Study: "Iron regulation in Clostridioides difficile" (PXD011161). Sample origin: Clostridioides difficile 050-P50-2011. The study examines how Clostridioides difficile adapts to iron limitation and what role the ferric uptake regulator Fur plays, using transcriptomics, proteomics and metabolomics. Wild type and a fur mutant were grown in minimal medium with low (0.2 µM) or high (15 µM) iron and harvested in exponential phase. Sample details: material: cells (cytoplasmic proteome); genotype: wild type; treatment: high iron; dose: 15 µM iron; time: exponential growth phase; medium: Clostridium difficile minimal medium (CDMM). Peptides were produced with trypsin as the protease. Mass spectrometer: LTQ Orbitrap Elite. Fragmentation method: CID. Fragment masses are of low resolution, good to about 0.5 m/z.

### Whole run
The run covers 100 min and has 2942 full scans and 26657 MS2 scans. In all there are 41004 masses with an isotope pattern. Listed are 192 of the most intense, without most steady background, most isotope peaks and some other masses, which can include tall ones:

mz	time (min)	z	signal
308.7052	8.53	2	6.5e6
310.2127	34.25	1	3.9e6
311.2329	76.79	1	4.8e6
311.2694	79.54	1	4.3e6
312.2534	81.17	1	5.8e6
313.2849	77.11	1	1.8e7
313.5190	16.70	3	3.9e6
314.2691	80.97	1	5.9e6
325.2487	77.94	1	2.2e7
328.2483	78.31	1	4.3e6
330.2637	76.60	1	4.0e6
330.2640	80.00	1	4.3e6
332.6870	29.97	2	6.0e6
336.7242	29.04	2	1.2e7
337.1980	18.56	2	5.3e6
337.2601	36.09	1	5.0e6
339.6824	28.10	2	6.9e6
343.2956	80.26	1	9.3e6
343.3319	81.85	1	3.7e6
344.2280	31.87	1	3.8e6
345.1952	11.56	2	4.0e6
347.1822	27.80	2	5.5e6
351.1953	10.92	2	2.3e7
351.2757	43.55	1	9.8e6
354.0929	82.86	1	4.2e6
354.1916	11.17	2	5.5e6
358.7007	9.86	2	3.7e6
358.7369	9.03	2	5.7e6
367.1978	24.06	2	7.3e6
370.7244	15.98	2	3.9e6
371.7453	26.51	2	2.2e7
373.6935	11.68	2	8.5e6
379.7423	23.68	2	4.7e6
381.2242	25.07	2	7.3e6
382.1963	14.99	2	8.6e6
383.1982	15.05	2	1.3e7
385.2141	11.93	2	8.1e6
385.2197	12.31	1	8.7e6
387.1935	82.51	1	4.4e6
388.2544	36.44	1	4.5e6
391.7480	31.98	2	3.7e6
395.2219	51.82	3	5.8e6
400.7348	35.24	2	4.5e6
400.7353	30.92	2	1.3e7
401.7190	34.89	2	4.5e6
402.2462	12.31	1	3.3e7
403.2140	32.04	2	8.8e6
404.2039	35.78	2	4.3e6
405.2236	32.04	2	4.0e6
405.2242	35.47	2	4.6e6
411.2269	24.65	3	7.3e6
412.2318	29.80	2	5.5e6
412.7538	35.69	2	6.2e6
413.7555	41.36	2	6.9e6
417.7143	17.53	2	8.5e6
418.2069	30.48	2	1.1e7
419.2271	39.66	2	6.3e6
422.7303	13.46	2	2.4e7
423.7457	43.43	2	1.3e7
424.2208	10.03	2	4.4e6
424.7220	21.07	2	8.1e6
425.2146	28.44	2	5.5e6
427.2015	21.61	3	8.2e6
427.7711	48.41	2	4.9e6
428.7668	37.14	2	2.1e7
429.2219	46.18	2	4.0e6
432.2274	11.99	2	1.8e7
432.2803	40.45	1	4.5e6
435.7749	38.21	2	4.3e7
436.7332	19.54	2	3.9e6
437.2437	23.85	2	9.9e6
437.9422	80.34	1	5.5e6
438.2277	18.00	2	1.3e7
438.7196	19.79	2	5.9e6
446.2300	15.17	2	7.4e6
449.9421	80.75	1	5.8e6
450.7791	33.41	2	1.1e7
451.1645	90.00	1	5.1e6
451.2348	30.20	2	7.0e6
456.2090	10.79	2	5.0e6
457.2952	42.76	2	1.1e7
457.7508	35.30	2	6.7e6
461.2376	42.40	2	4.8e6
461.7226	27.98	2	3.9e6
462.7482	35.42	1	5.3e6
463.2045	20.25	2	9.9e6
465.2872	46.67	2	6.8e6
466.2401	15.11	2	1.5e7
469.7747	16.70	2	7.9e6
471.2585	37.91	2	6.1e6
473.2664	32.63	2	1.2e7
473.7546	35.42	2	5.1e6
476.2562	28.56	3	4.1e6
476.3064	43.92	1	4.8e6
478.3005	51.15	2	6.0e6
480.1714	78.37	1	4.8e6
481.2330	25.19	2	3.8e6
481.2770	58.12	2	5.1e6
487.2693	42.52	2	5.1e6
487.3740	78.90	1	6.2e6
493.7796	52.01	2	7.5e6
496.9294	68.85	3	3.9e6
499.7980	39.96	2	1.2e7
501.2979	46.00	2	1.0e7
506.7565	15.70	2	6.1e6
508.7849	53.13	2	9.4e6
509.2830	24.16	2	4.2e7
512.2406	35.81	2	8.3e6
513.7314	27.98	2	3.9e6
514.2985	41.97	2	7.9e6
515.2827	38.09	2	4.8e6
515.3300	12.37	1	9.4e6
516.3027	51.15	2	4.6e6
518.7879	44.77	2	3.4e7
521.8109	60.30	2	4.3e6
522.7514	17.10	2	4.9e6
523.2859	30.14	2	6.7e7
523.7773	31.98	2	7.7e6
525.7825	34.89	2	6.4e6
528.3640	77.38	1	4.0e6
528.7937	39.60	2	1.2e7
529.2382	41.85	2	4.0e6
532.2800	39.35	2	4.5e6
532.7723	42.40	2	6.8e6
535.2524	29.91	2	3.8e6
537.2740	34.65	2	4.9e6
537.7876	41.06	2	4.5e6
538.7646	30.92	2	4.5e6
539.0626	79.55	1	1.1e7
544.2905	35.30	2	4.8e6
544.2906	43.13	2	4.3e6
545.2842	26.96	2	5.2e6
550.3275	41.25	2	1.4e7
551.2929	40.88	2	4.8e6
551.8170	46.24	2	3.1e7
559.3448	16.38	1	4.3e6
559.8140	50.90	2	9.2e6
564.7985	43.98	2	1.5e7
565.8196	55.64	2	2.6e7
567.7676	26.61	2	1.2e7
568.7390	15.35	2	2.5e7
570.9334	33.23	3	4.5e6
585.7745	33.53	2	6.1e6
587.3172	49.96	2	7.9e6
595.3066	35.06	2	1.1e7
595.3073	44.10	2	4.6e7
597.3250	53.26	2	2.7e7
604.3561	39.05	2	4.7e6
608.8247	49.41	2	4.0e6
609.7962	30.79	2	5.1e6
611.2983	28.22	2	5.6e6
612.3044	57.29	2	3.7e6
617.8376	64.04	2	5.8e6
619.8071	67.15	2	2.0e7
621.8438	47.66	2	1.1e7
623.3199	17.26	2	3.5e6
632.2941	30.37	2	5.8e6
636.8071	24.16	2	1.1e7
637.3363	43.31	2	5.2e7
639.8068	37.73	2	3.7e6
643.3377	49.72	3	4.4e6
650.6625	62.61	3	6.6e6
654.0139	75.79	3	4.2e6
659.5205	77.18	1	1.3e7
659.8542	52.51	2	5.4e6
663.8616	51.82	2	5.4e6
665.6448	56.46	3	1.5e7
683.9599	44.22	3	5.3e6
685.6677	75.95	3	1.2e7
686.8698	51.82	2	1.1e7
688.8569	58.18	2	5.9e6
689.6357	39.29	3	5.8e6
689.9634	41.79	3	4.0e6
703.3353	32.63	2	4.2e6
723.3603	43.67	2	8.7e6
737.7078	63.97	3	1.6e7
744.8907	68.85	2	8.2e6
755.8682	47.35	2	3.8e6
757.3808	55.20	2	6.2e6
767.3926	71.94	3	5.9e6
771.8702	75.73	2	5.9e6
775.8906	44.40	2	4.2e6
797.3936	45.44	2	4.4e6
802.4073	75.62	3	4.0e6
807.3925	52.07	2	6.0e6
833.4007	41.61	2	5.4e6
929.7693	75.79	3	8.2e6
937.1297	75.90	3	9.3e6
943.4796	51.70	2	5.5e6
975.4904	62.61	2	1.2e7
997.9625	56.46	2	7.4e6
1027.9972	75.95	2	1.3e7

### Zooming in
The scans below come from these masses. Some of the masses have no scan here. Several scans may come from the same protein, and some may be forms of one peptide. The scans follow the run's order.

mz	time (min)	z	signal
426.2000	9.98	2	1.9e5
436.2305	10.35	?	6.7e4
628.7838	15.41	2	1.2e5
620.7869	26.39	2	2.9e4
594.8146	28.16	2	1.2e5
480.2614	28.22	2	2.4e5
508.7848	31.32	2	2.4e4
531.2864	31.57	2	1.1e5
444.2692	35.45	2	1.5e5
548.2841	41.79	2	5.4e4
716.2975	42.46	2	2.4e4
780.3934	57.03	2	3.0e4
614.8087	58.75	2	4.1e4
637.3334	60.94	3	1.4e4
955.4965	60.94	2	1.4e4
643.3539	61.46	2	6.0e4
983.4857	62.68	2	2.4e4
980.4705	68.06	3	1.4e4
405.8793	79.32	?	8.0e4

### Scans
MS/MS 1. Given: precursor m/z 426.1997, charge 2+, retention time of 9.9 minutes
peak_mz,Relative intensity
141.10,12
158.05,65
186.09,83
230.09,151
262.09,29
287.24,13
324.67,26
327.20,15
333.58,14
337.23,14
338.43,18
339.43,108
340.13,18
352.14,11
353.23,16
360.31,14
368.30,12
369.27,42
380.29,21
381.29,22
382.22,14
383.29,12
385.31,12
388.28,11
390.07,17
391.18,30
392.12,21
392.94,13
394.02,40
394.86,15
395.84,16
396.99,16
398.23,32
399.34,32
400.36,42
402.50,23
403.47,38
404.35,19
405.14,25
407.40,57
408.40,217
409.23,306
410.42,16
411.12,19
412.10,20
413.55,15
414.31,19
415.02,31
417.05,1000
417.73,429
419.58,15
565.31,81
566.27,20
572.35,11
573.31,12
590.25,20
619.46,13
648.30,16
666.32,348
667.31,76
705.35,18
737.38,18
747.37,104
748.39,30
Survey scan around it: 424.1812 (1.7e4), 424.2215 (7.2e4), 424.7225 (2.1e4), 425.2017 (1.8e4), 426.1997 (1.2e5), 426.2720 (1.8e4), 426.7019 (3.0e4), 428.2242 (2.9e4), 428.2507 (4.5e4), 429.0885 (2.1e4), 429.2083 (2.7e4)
Call: NATM[Oxidation]GVDK
Confidence: 99%
From: M24 family peptidase (SAMEA1710456_01389, A0AAX3GYR8)
Identified fragments: 158.05: a2, 186.09: b2, 262.09: y2, 369.27: y7²⁺, 400.36: y4-H2O, 417.05: precursor-H2O²⁺, 565.31: y5, 566.27: y5 13C, 666.32: y6, 667.31: y6 13C

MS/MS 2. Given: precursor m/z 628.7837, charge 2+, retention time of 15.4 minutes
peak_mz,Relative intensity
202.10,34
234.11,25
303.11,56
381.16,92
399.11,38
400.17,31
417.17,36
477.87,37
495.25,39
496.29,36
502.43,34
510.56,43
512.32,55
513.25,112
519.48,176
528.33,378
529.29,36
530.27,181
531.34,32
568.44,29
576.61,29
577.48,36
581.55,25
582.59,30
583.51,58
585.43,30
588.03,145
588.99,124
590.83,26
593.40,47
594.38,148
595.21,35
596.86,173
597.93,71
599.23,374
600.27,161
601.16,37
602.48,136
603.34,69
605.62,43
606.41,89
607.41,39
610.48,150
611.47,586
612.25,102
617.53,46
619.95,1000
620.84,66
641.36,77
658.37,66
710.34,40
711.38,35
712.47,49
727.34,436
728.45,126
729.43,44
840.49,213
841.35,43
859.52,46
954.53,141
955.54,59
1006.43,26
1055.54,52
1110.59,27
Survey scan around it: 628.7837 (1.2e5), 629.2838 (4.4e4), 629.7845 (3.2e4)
Call: SNTNLQAM[Oxidation]M[Oxidation]SK
Confidence: 99%
From: NfeD family protein (BN1095_630003, A0A031WG05)
Identified fragments: 202.10: b2, 234.11: y2, 303.11: b3, 381.16: y3, 399.11: b4-H2O, 417.17: b4, 477.87: y8²⁺, 512.32: b5-H2O, 513.25: b5-NH3, 519.48: y9-H2O²⁺, 528.33: y4, 529.29: y4 13C, 530.27: b5, 531.34: b5 13C, 585.43: y10²⁺, 599.23: y5, 600.27: y5 13C, 619.95: precursor-H2O²⁺, 641.36: b6-NH3, 658.37: b6, 710.34: y6-NH3, 727.34: y6, 728.45: y6 13C, 840.49: y7, 841.35: y7 13C, 954.53: y8, 955.54: y8 13C, 1006.43: b9-NH3, 1055.54: y9, 1110.59: b10

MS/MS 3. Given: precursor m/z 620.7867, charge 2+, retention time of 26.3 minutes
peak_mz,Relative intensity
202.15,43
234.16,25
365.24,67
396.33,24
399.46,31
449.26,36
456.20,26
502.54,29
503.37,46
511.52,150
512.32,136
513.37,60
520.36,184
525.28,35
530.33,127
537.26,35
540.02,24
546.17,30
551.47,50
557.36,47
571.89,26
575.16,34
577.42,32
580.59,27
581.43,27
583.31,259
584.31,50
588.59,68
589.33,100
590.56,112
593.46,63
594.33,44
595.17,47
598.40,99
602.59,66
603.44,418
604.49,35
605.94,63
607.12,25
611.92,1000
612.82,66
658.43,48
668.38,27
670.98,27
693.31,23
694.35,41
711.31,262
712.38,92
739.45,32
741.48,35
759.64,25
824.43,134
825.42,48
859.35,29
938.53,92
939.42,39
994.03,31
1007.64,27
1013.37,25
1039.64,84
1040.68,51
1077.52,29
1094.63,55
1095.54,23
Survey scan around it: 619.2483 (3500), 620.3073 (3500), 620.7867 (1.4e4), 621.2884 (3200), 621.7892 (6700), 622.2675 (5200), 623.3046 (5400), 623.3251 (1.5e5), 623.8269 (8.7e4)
Against scan 2, this peptide measures about 15.99 Da lighter. The peaks in common include that scan's b2, b5, b6 and y2. Moved by the same mass: that scan's b10 to 1094.63, y3 to 365.24, y5 to 583.31, y6 to 711.31, y7 to 824.43.
Call: SNTNLQAM[Oxidation]MSK
Confidence: 95%
Other candidates: SNTNLQAMM[Oxidation]SK, 5%
From: NfeD family protein (BN1095_630003, A0A031WG05)
Identified fragments (first sequence): 202.15: b2, 234.16: y2, 365.24: y3, 511.52: y9-H2O²⁺, 520.36: y9²⁺, 530.33: b5, 583.31: y5, 584.31: y5 13C, 611.92: precursor-H2O²⁺, 658.43: b6, 693.31: y6-H2O, 694.35: y6-NH3, 711.31: y6, 824.43: y7, 825.42: y7 13C, 859.35: b8-NH3, 938.53: y8, 939.42: y8 13C, 1007.64: b9, 1039.64: y9, 1040.68: y9 13C, 1077.52: b10-NH3, 1094.63: b10, 1095.54: b10 13C

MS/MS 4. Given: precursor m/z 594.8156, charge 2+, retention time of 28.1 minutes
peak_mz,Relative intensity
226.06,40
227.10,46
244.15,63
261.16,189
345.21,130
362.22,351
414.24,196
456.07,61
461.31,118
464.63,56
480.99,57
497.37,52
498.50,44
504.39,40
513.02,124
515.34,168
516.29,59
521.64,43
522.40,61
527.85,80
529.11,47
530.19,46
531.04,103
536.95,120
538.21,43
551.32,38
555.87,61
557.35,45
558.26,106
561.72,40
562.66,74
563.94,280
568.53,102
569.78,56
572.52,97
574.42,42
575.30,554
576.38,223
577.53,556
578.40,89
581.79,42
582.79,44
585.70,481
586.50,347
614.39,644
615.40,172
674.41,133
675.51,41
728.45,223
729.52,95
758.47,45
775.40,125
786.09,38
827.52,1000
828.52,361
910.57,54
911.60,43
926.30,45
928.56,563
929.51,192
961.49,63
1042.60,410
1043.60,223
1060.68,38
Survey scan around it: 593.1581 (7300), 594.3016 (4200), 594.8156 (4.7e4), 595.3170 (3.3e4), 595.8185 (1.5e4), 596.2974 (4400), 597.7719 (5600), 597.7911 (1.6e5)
Call: KVDATVNVTNQ
Confidence: 99%
From: NfeD family protein (BN1095_630003, A0A031WG05)
Identified fragments: 244.15: y2-NH3, 261.16: y2, 345.21: y3-NH3, 362.22: y3, 414.24: b4, 461.31: y4, 497.37: b5-H2O, 515.34: b5, 516.29: b5 13C, 557.35: y5-H2O, 558.26: y5-NH3, 575.30: y5, 576.38: y5 13C, 585.70: precursor-H2O²⁺, 614.39: b6, 615.40: b6 13C, 674.41: y6, 675.51: y6 13C, 728.45: b7, 729.52: b7 13C, 758.47: y7-NH3, 775.40: y7, 827.52: b8, 828.52: b8 13C, 910.57: b9-H2O, 928.56: b9, 929.51: b9 13C, 961.49: y9, 1042.60: b10, 1060.68: y10

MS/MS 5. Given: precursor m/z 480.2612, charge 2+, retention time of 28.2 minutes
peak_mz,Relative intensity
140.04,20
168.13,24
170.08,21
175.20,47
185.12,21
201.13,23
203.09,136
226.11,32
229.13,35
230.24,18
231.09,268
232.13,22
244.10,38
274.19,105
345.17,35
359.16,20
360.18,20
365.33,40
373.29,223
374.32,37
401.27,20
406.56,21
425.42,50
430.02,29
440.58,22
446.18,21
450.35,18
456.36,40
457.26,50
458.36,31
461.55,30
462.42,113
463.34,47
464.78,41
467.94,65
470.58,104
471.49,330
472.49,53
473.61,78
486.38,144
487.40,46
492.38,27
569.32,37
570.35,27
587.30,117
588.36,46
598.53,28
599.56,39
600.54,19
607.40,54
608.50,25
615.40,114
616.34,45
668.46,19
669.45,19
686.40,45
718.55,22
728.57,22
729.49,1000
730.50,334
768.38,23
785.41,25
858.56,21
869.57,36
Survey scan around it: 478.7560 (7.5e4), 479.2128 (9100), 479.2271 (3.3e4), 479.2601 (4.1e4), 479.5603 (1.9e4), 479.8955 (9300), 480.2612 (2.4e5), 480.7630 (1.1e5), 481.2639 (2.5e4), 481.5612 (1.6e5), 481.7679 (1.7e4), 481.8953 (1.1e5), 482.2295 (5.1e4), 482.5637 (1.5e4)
Call: TENEIVVR
Confidence: 99%
From: Aminopeptidase P family protein (KRQ00_000413, A0A9P4D8A4)
Identified fragments: 175.20: y1, 203.09: a2, 231.09: b2, 274.19: y2, 345.17: b3, 373.29: y3, 374.32: y3 13C, 446.18: a4, 457.26: b4-NH3, 471.49: precursor-H2O²⁺, 486.38: y4, 487.40: y4 13C, 569.32: b5-H2O, 587.30: b5, 588.36: b5 13C, 615.40: y5, 616.34: y5 13C, 686.40: b6, 729.49: y6, 730.50: y6 13C, 768.38: b7-NH3, 785.41: b7, 858.56: y7

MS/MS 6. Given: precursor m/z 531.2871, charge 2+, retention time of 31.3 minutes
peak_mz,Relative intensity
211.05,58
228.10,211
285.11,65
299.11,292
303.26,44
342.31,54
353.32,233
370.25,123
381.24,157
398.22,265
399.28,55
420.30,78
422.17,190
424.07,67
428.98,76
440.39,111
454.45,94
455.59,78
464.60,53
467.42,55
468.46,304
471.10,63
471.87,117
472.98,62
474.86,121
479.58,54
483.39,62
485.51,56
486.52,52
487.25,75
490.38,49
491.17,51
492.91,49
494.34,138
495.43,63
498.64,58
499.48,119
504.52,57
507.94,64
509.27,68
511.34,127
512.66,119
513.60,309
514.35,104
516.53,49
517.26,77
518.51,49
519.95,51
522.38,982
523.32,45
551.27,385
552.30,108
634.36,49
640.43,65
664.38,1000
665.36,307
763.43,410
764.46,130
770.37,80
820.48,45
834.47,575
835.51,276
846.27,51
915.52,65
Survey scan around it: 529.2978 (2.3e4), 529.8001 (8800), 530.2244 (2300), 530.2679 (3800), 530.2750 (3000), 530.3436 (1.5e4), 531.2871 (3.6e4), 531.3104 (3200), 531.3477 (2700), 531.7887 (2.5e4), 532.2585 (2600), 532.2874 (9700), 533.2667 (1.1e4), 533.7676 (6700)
Call: LNAVLEQM[Oxidation]K
Confidence: 99%
From: M24 family peptidase (SAMEA1710456_01389, A0AAX3GYR8)
Identified fragments: 211.05: b2-NH3, 228.10: b2, 299.11: b3, 370.25: a4, 381.24: b4-NH3, 398.22: b4, 399.28: b4 13C, 422.17: y3, 474.86: y8²⁺, 483.39: a5, 494.34: b5-NH3, 495.43: b5-NH3 13C, 511.34: b5, 522.38: precursor-H2O²⁺, 551.27: y4, 552.30: y4 13C, 640.43: b6, 664.38: y5, 665.36: y5 13C, 763.43: y6, 764.46: y6 13C, 834.47: y7, 835.51: y7 13C, 915.52: b8

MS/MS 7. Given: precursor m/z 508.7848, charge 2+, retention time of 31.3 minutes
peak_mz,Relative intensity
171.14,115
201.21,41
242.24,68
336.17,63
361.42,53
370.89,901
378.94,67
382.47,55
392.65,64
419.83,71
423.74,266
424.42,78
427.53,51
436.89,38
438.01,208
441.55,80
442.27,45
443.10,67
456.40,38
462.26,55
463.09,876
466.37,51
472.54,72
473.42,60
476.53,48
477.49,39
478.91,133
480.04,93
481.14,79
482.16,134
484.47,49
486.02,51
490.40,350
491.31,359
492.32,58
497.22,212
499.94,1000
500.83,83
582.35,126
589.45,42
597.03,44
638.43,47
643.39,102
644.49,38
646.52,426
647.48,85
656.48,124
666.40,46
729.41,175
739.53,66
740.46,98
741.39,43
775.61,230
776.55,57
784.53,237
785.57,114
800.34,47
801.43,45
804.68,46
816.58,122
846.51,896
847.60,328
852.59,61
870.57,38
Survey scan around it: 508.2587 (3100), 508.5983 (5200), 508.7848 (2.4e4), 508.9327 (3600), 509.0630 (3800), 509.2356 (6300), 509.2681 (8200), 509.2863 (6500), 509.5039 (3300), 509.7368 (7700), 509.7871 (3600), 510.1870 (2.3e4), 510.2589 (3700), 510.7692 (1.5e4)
Call: AVAEGVETIK
Confidence: 99%
From: EAL domain-containing protein (KRQ00_001646, A0A9P4D9G5)
Identified fragments: 171.14: b2, 361.42: y3, 423.74: y8²⁺, 490.40: y4, 499.94: precursor-H2O²⁺, 589.45: y5, 638.43: b7-H2O, 646.52: y6, 647.48: y6 13C, 656.48: b7, 739.53: b8-H2O, 775.61: y7, 776.55: y7 13C, 846.51: y8, 847.60: y8 13C, 852.59: b9-H2O, 870.57: b9

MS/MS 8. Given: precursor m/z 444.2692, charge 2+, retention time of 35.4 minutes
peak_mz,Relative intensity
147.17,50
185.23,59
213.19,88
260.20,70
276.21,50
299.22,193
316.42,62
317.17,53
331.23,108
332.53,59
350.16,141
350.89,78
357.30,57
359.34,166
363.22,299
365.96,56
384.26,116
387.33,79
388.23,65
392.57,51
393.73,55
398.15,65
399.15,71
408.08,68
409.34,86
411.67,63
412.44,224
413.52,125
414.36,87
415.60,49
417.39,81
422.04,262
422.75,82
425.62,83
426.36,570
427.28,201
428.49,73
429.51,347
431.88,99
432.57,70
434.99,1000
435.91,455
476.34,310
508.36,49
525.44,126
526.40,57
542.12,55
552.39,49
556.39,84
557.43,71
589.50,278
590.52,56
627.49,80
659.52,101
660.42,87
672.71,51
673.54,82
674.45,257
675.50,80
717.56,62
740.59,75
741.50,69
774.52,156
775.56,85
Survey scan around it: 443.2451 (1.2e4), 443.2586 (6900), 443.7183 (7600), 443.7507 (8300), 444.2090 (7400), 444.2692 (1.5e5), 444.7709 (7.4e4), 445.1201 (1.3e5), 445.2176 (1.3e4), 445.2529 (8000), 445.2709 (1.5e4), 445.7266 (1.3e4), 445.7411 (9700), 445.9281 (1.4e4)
Call: IGQILSTR
Confidence: 99%
From: AarF/ABC1/UbiB kinase family protein (KRQ00_003086, A0A9P3TZI7)
Identified fragments: 276.21: y2, 299.22: b3, 359.34: y6²⁺, 363.22: y3, 412.44: b4, 434.99: precursor-H2O²⁺, 476.34: y4, 508.36: b5-NH3, 525.44: b5, 526.40: b5 13C, 589.50: y5, 590.52: y5 13C, 717.56: y6, 774.52: y7, 775.56: y7 13C

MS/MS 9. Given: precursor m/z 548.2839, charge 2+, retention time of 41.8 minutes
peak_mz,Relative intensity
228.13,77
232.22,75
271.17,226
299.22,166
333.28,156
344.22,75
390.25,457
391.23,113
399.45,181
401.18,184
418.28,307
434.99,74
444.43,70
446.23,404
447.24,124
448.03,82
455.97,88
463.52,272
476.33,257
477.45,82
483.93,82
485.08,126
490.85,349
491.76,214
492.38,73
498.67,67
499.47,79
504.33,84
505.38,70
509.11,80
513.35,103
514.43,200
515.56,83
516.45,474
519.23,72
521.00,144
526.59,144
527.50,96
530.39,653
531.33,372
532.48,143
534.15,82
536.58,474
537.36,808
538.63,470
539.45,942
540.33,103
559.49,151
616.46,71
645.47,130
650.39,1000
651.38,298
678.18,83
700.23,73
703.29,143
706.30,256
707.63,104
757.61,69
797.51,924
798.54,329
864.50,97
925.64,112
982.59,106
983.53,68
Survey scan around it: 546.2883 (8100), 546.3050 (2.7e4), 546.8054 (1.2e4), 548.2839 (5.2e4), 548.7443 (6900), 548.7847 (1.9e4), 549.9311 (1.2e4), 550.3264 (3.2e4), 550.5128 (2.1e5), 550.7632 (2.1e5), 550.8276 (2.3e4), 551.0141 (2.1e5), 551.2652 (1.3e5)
Call: LGGAFIM[Oxidation]GTGR
Confidence: 99%
From: NAD-dependent malic enzyme (maeB, A0AB74R6X8)
Identified fragments: 228.13: b3, 232.22: y2, 271.17: a4, 299.22: b4, 333.28: y3, 390.25: y4, 391.23: y4 13C, 399.45: y7²⁺, 434.99: y8²⁺, 446.23: b5, 447.24: b5 13C, 463.52: y9²⁺, 519.23: y5-H2O, 537.36: y5, 539.45: precursor-H2O²⁺, 559.49: b6, 650.39: y6, 651.38: y6 13C, 706.30: b7, 797.51: y7, 798.54: y7 13C, 864.50: b9, 925.64: y9, 982.59: y10, 983.53: y10 13C

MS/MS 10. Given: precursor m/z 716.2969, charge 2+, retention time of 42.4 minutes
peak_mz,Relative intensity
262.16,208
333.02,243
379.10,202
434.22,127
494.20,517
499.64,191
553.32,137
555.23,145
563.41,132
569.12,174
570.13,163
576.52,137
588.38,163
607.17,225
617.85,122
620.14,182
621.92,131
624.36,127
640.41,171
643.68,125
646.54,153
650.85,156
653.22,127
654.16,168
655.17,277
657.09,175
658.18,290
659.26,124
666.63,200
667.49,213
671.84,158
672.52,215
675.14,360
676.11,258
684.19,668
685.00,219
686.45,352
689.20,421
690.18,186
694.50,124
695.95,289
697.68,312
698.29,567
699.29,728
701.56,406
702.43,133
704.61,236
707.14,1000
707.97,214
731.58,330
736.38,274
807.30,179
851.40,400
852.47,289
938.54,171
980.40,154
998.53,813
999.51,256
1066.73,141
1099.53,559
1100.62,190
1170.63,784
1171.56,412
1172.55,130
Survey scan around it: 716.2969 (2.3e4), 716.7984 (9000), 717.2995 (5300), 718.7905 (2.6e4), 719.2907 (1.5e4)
Call: NM[Oxidation]ATFDEIDM[Oxidation]GR
Confidence: 99%
From: Nicotinate-nucleotide--dimethylbenzimidazole phosphoribosyltransferase (cobT, Q180T6)
Identified fragments: 262.16: b2, 333.02: b3, 379.10: y3, 434.22: b4, 494.20: y4, 553.32: a5, 563.41: b5-H2O, 607.17: y5, 707.14: precursor-H2O²⁺, 736.38: y6, 807.30: b7-H2O, 851.40: y7, 938.54: b8, 998.53: y8, 999.51: y8 13C, 1099.53: y9, 1100.62: y9 13C, 1170.63: y10, 1171.56: y10 13C

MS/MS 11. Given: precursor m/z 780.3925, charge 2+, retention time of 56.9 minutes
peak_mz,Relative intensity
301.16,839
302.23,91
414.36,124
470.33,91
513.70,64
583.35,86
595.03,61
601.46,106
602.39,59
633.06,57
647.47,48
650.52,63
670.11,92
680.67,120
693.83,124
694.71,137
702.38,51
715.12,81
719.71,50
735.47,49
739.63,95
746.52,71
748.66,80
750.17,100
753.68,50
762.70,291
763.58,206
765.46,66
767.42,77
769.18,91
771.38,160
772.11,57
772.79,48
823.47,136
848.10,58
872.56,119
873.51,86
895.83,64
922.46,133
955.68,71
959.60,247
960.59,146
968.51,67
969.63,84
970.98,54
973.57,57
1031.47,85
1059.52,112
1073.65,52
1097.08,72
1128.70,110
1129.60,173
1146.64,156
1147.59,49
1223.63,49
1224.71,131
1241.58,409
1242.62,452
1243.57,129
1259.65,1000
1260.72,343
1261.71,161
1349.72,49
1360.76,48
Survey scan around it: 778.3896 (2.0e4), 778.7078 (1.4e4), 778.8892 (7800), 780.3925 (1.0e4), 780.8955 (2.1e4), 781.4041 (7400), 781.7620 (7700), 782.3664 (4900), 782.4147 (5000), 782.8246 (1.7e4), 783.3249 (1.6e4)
Call: SIDDGLSTDEIIPGK
Confidence: 99%
From: L-serine dehydratase (sdaB, A0A161KSB2)
Identified fragments: 301.16: y3, 414.36: y4, 470.33: b5-H2O, 583.35: b6-H2O, 601.46: b6, 680.67: y13²⁺, 753.68: y7-H2O, 872.56: y8, 873.51: y8 13C, 959.60: y9, 960.59: y9 13C, 1128.70: b11-H2O, 1129.60: y11, 1146.64: b11, 1147.59: b11 13C, 1241.58: b12-H2O, 1259.65: b12, 1260.72: b12 13C

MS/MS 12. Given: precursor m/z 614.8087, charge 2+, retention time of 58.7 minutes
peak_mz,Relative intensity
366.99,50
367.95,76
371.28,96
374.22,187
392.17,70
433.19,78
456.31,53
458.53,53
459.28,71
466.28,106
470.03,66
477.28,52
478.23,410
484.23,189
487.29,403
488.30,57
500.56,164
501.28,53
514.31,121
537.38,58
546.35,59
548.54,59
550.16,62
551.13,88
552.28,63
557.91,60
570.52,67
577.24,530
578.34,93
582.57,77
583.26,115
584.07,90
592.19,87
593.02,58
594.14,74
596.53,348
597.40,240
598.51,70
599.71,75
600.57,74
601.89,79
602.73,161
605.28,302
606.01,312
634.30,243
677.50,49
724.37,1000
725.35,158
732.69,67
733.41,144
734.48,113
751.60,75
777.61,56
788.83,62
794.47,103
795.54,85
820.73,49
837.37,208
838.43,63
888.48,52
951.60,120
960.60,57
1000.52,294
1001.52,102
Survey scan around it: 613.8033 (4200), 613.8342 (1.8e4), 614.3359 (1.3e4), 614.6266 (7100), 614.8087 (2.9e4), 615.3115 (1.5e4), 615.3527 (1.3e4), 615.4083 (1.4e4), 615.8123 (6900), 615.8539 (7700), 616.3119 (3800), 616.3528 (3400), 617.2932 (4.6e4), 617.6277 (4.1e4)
Call: EVYLFVDESK
Confidence: 99%
From: Aminopeptidase P family protein (KRQ00_000413, A0A9P4D8A4)
Identified fragments: 374.22: b3-H2O, 392.17: b3, 477.28: a4, 478.23: y4, 487.29: b4-H2O, 488.30: b4-H2O 13C, 577.24: y5, 578.34: y5 13C, 606.01: precursor-H2O²⁺, 634.30: b5-H2O, 724.37: y6, 725.35: y6 13C, 733.41: b6-H2O, 837.37: y7, 1000.52: y8, 1001.52: y8 13C

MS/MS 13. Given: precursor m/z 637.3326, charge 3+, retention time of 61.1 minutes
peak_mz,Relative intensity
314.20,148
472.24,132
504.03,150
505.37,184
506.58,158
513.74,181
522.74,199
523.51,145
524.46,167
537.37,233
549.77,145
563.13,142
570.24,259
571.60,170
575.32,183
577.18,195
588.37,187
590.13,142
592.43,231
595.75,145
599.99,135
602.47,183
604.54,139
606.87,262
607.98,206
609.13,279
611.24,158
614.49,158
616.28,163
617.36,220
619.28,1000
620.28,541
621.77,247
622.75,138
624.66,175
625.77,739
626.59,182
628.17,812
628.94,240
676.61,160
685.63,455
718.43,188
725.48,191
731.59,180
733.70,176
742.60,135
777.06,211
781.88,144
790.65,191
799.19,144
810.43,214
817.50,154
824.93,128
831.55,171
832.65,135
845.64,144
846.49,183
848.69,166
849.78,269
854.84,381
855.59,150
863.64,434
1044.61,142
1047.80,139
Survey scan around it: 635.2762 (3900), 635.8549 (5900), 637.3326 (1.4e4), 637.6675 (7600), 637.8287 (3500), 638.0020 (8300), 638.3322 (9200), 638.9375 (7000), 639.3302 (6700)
Call: AIEINNPNPTDGVDILSK
Confidence: 99%
From: Nicotinate-nucleotide--dimethylbenzimidazole phosphoribosyltransferase (cobT, Q180T6)
Identified fragments: 314.20: b3, 522.74: y10²⁺, 575.32: y5, 619.28: b12²⁺, 628.17: y12²⁺, 685.63: y13²⁺, 731.59: y7, 742.60: y14²⁺, 799.19: y15²⁺, 846.49: y8, 863.64: y16²⁺, 1044.61: y10

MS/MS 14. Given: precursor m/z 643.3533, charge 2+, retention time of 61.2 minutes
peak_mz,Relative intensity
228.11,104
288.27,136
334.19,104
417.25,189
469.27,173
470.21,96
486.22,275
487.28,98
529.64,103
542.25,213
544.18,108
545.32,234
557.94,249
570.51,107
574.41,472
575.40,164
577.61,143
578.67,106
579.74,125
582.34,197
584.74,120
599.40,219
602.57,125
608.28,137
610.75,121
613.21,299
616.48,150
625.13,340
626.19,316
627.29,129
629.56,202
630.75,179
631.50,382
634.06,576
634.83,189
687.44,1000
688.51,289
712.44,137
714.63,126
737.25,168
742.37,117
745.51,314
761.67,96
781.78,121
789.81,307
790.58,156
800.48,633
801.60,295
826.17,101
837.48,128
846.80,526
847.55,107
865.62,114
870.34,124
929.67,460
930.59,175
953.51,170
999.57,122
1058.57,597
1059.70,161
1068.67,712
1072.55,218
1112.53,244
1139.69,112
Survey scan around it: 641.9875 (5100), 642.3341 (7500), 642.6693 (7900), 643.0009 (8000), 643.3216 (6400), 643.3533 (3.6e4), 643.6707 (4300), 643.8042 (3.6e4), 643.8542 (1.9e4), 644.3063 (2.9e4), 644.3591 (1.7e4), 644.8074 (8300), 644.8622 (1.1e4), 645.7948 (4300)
Call: LNEEILNELAK
Confidence: 99%
From: Aminopeptidase P family protein (KRQ00_000413, A0A9P4D8A4)
Identified fragments: 228.11: b2, 469.27: b4-NH3, 486.22: b4, 487.28: b4 13C, 574.41: y5, 575.40: y5 13C, 582.34: b5-NH3, 599.40: b5, 634.06: precursor-H2O²⁺, 687.44: y6, 688.51: y6 13C, 712.44: b6, 800.48: y7, 801.60: y7 13C, 929.67: y8, 930.59: y8 13C, 1058.57: y9, 1059.70: y9 13C, 1068.67: b9, 1139.69: b10

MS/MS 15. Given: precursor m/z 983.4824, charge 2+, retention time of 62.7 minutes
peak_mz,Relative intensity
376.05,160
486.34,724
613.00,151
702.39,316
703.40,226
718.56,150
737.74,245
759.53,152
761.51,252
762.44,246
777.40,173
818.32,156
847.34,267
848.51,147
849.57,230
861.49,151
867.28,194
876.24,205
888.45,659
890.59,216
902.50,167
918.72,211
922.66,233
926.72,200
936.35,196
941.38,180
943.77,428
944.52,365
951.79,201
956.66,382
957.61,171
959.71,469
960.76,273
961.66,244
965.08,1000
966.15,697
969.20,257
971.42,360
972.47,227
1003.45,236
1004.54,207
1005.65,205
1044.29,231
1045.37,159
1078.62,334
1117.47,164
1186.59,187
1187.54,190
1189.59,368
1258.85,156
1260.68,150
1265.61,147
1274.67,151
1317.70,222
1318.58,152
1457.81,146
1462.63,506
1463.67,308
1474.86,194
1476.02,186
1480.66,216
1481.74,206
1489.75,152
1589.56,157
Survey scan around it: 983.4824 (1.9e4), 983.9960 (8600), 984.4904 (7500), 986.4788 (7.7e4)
Call: unidentified

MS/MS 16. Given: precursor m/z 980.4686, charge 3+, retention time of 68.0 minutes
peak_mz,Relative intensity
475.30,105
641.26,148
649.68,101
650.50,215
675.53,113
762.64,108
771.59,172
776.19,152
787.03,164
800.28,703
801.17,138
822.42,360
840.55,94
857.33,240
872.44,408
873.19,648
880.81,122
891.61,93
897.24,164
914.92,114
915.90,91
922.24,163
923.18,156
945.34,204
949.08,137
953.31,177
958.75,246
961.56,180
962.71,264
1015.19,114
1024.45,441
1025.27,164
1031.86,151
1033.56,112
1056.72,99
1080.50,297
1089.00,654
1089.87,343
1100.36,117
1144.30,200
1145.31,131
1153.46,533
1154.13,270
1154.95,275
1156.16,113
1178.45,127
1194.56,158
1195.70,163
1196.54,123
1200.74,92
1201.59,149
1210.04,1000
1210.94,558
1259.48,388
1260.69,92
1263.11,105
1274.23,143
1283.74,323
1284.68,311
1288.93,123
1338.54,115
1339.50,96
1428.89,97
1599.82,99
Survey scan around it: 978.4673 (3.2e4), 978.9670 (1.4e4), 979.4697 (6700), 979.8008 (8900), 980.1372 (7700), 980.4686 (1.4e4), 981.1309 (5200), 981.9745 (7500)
Call: FDSAVLEEGM[Oxidation]VTTN[Deamidated]EPGIYIEGSHGIR with an M+1 precursor
Confidence: 90%
From: Aminopeptidase P family protein (KRQ00_000413, A0A9P4D8A4)
Identified fragments: 822.42: y15²⁺, 873.19: y16²⁺, 891.61: b8, 1024.45: y19²⁺, 1089.00: y20²⁺, 1153.46: y21²⁺, 1194.56: b11, 1201.59: y11, 1210.04: y22²⁺, 1259.48: y23²⁺, 1338.54: y25²⁺

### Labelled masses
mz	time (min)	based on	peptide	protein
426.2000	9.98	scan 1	NATM[Oxidation]GVDK	M24 family peptidase (A0AAX3GYR8)
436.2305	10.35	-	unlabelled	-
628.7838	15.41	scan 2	SNTNLQAM[Oxidation]M[Oxidation]SK	NfeD family protein (A0A031WG05)
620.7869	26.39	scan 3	SNTNLQAM[Oxidation]MSK (site uncertain)	NfeD family protein (A0A031WG05)
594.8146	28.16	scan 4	KVDATVNVTNQ	NfeD family protein (A0A031WG05)
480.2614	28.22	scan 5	TENEIVVR	Aminopeptidase P family protein (A0A9P4D8A4)
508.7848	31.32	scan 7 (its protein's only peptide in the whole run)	AVAEGVETIK	EAL domain-containing protein (A0A9P4D9G5) (rests on one peptide)
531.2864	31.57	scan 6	LNAVLEQM[Oxidation]K	M24 family peptidase (A0AAX3GYR8)
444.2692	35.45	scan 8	IGQILSTR	AarF/ABC1/UbiB kinase family protein (A0A9P3TZI7)
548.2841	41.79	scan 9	LGGAFIM[Oxidation]GTGR	maeB
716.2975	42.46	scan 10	NM[Oxidation]ATFDEIDM[Oxidation]GR	cobT
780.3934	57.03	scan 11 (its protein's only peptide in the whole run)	SIDDGLSTDEIIPGK	sdaB (rests on one peptide)
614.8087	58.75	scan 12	EVYLFVDESK	Aminopeptidase P family protein (A0A9P4D8A4)
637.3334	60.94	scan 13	AIEINNPNPTDGVDILSK	cobT
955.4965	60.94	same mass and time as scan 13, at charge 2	AIEINNPNPTDGVDILSK	cobT
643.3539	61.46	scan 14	LNEEILNELAK	Aminopeptidase P family protein (A0A9P4D8A4)
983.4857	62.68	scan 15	unlabelled	-
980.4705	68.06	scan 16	FDSAVLEEGM[Oxidation]VTTN[Deamidated]EPGIYIEGSHGIR with an M+1 precursor	Aminopeptidase P family protein (A0A9P4D8A4)
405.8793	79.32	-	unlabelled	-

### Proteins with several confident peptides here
- Scans 1 and 6: 2 peptides of M24 family peptidase (SAMEA1710456_01389, A0AAX3GYR8). These scans cover residues 6-14 and 92-99 of its 358 residues.
- Scans 2, 3 and 4: 2 peptides of NfeD family protein (BN1095_630003, A0A031WG05). These scans cover residues 75-85 and 138-148 of its 148 residues.
- Scans 5, 12, 14 and 16: 4 peptides of Aminopeptidase P family protein (KRQ00_000413, A0A9P4D8A4). These scans cover residues 224-244 and 494-528 of its 597 residues.
- Scans 10 and 13: 2 peptides of Nicotinate-nucleotide--dimethylbenzimidazole phosphoribosyltransferase (cobT, Q180T6). These scans cover residues 220-237 and 337-348 of its 348 residues.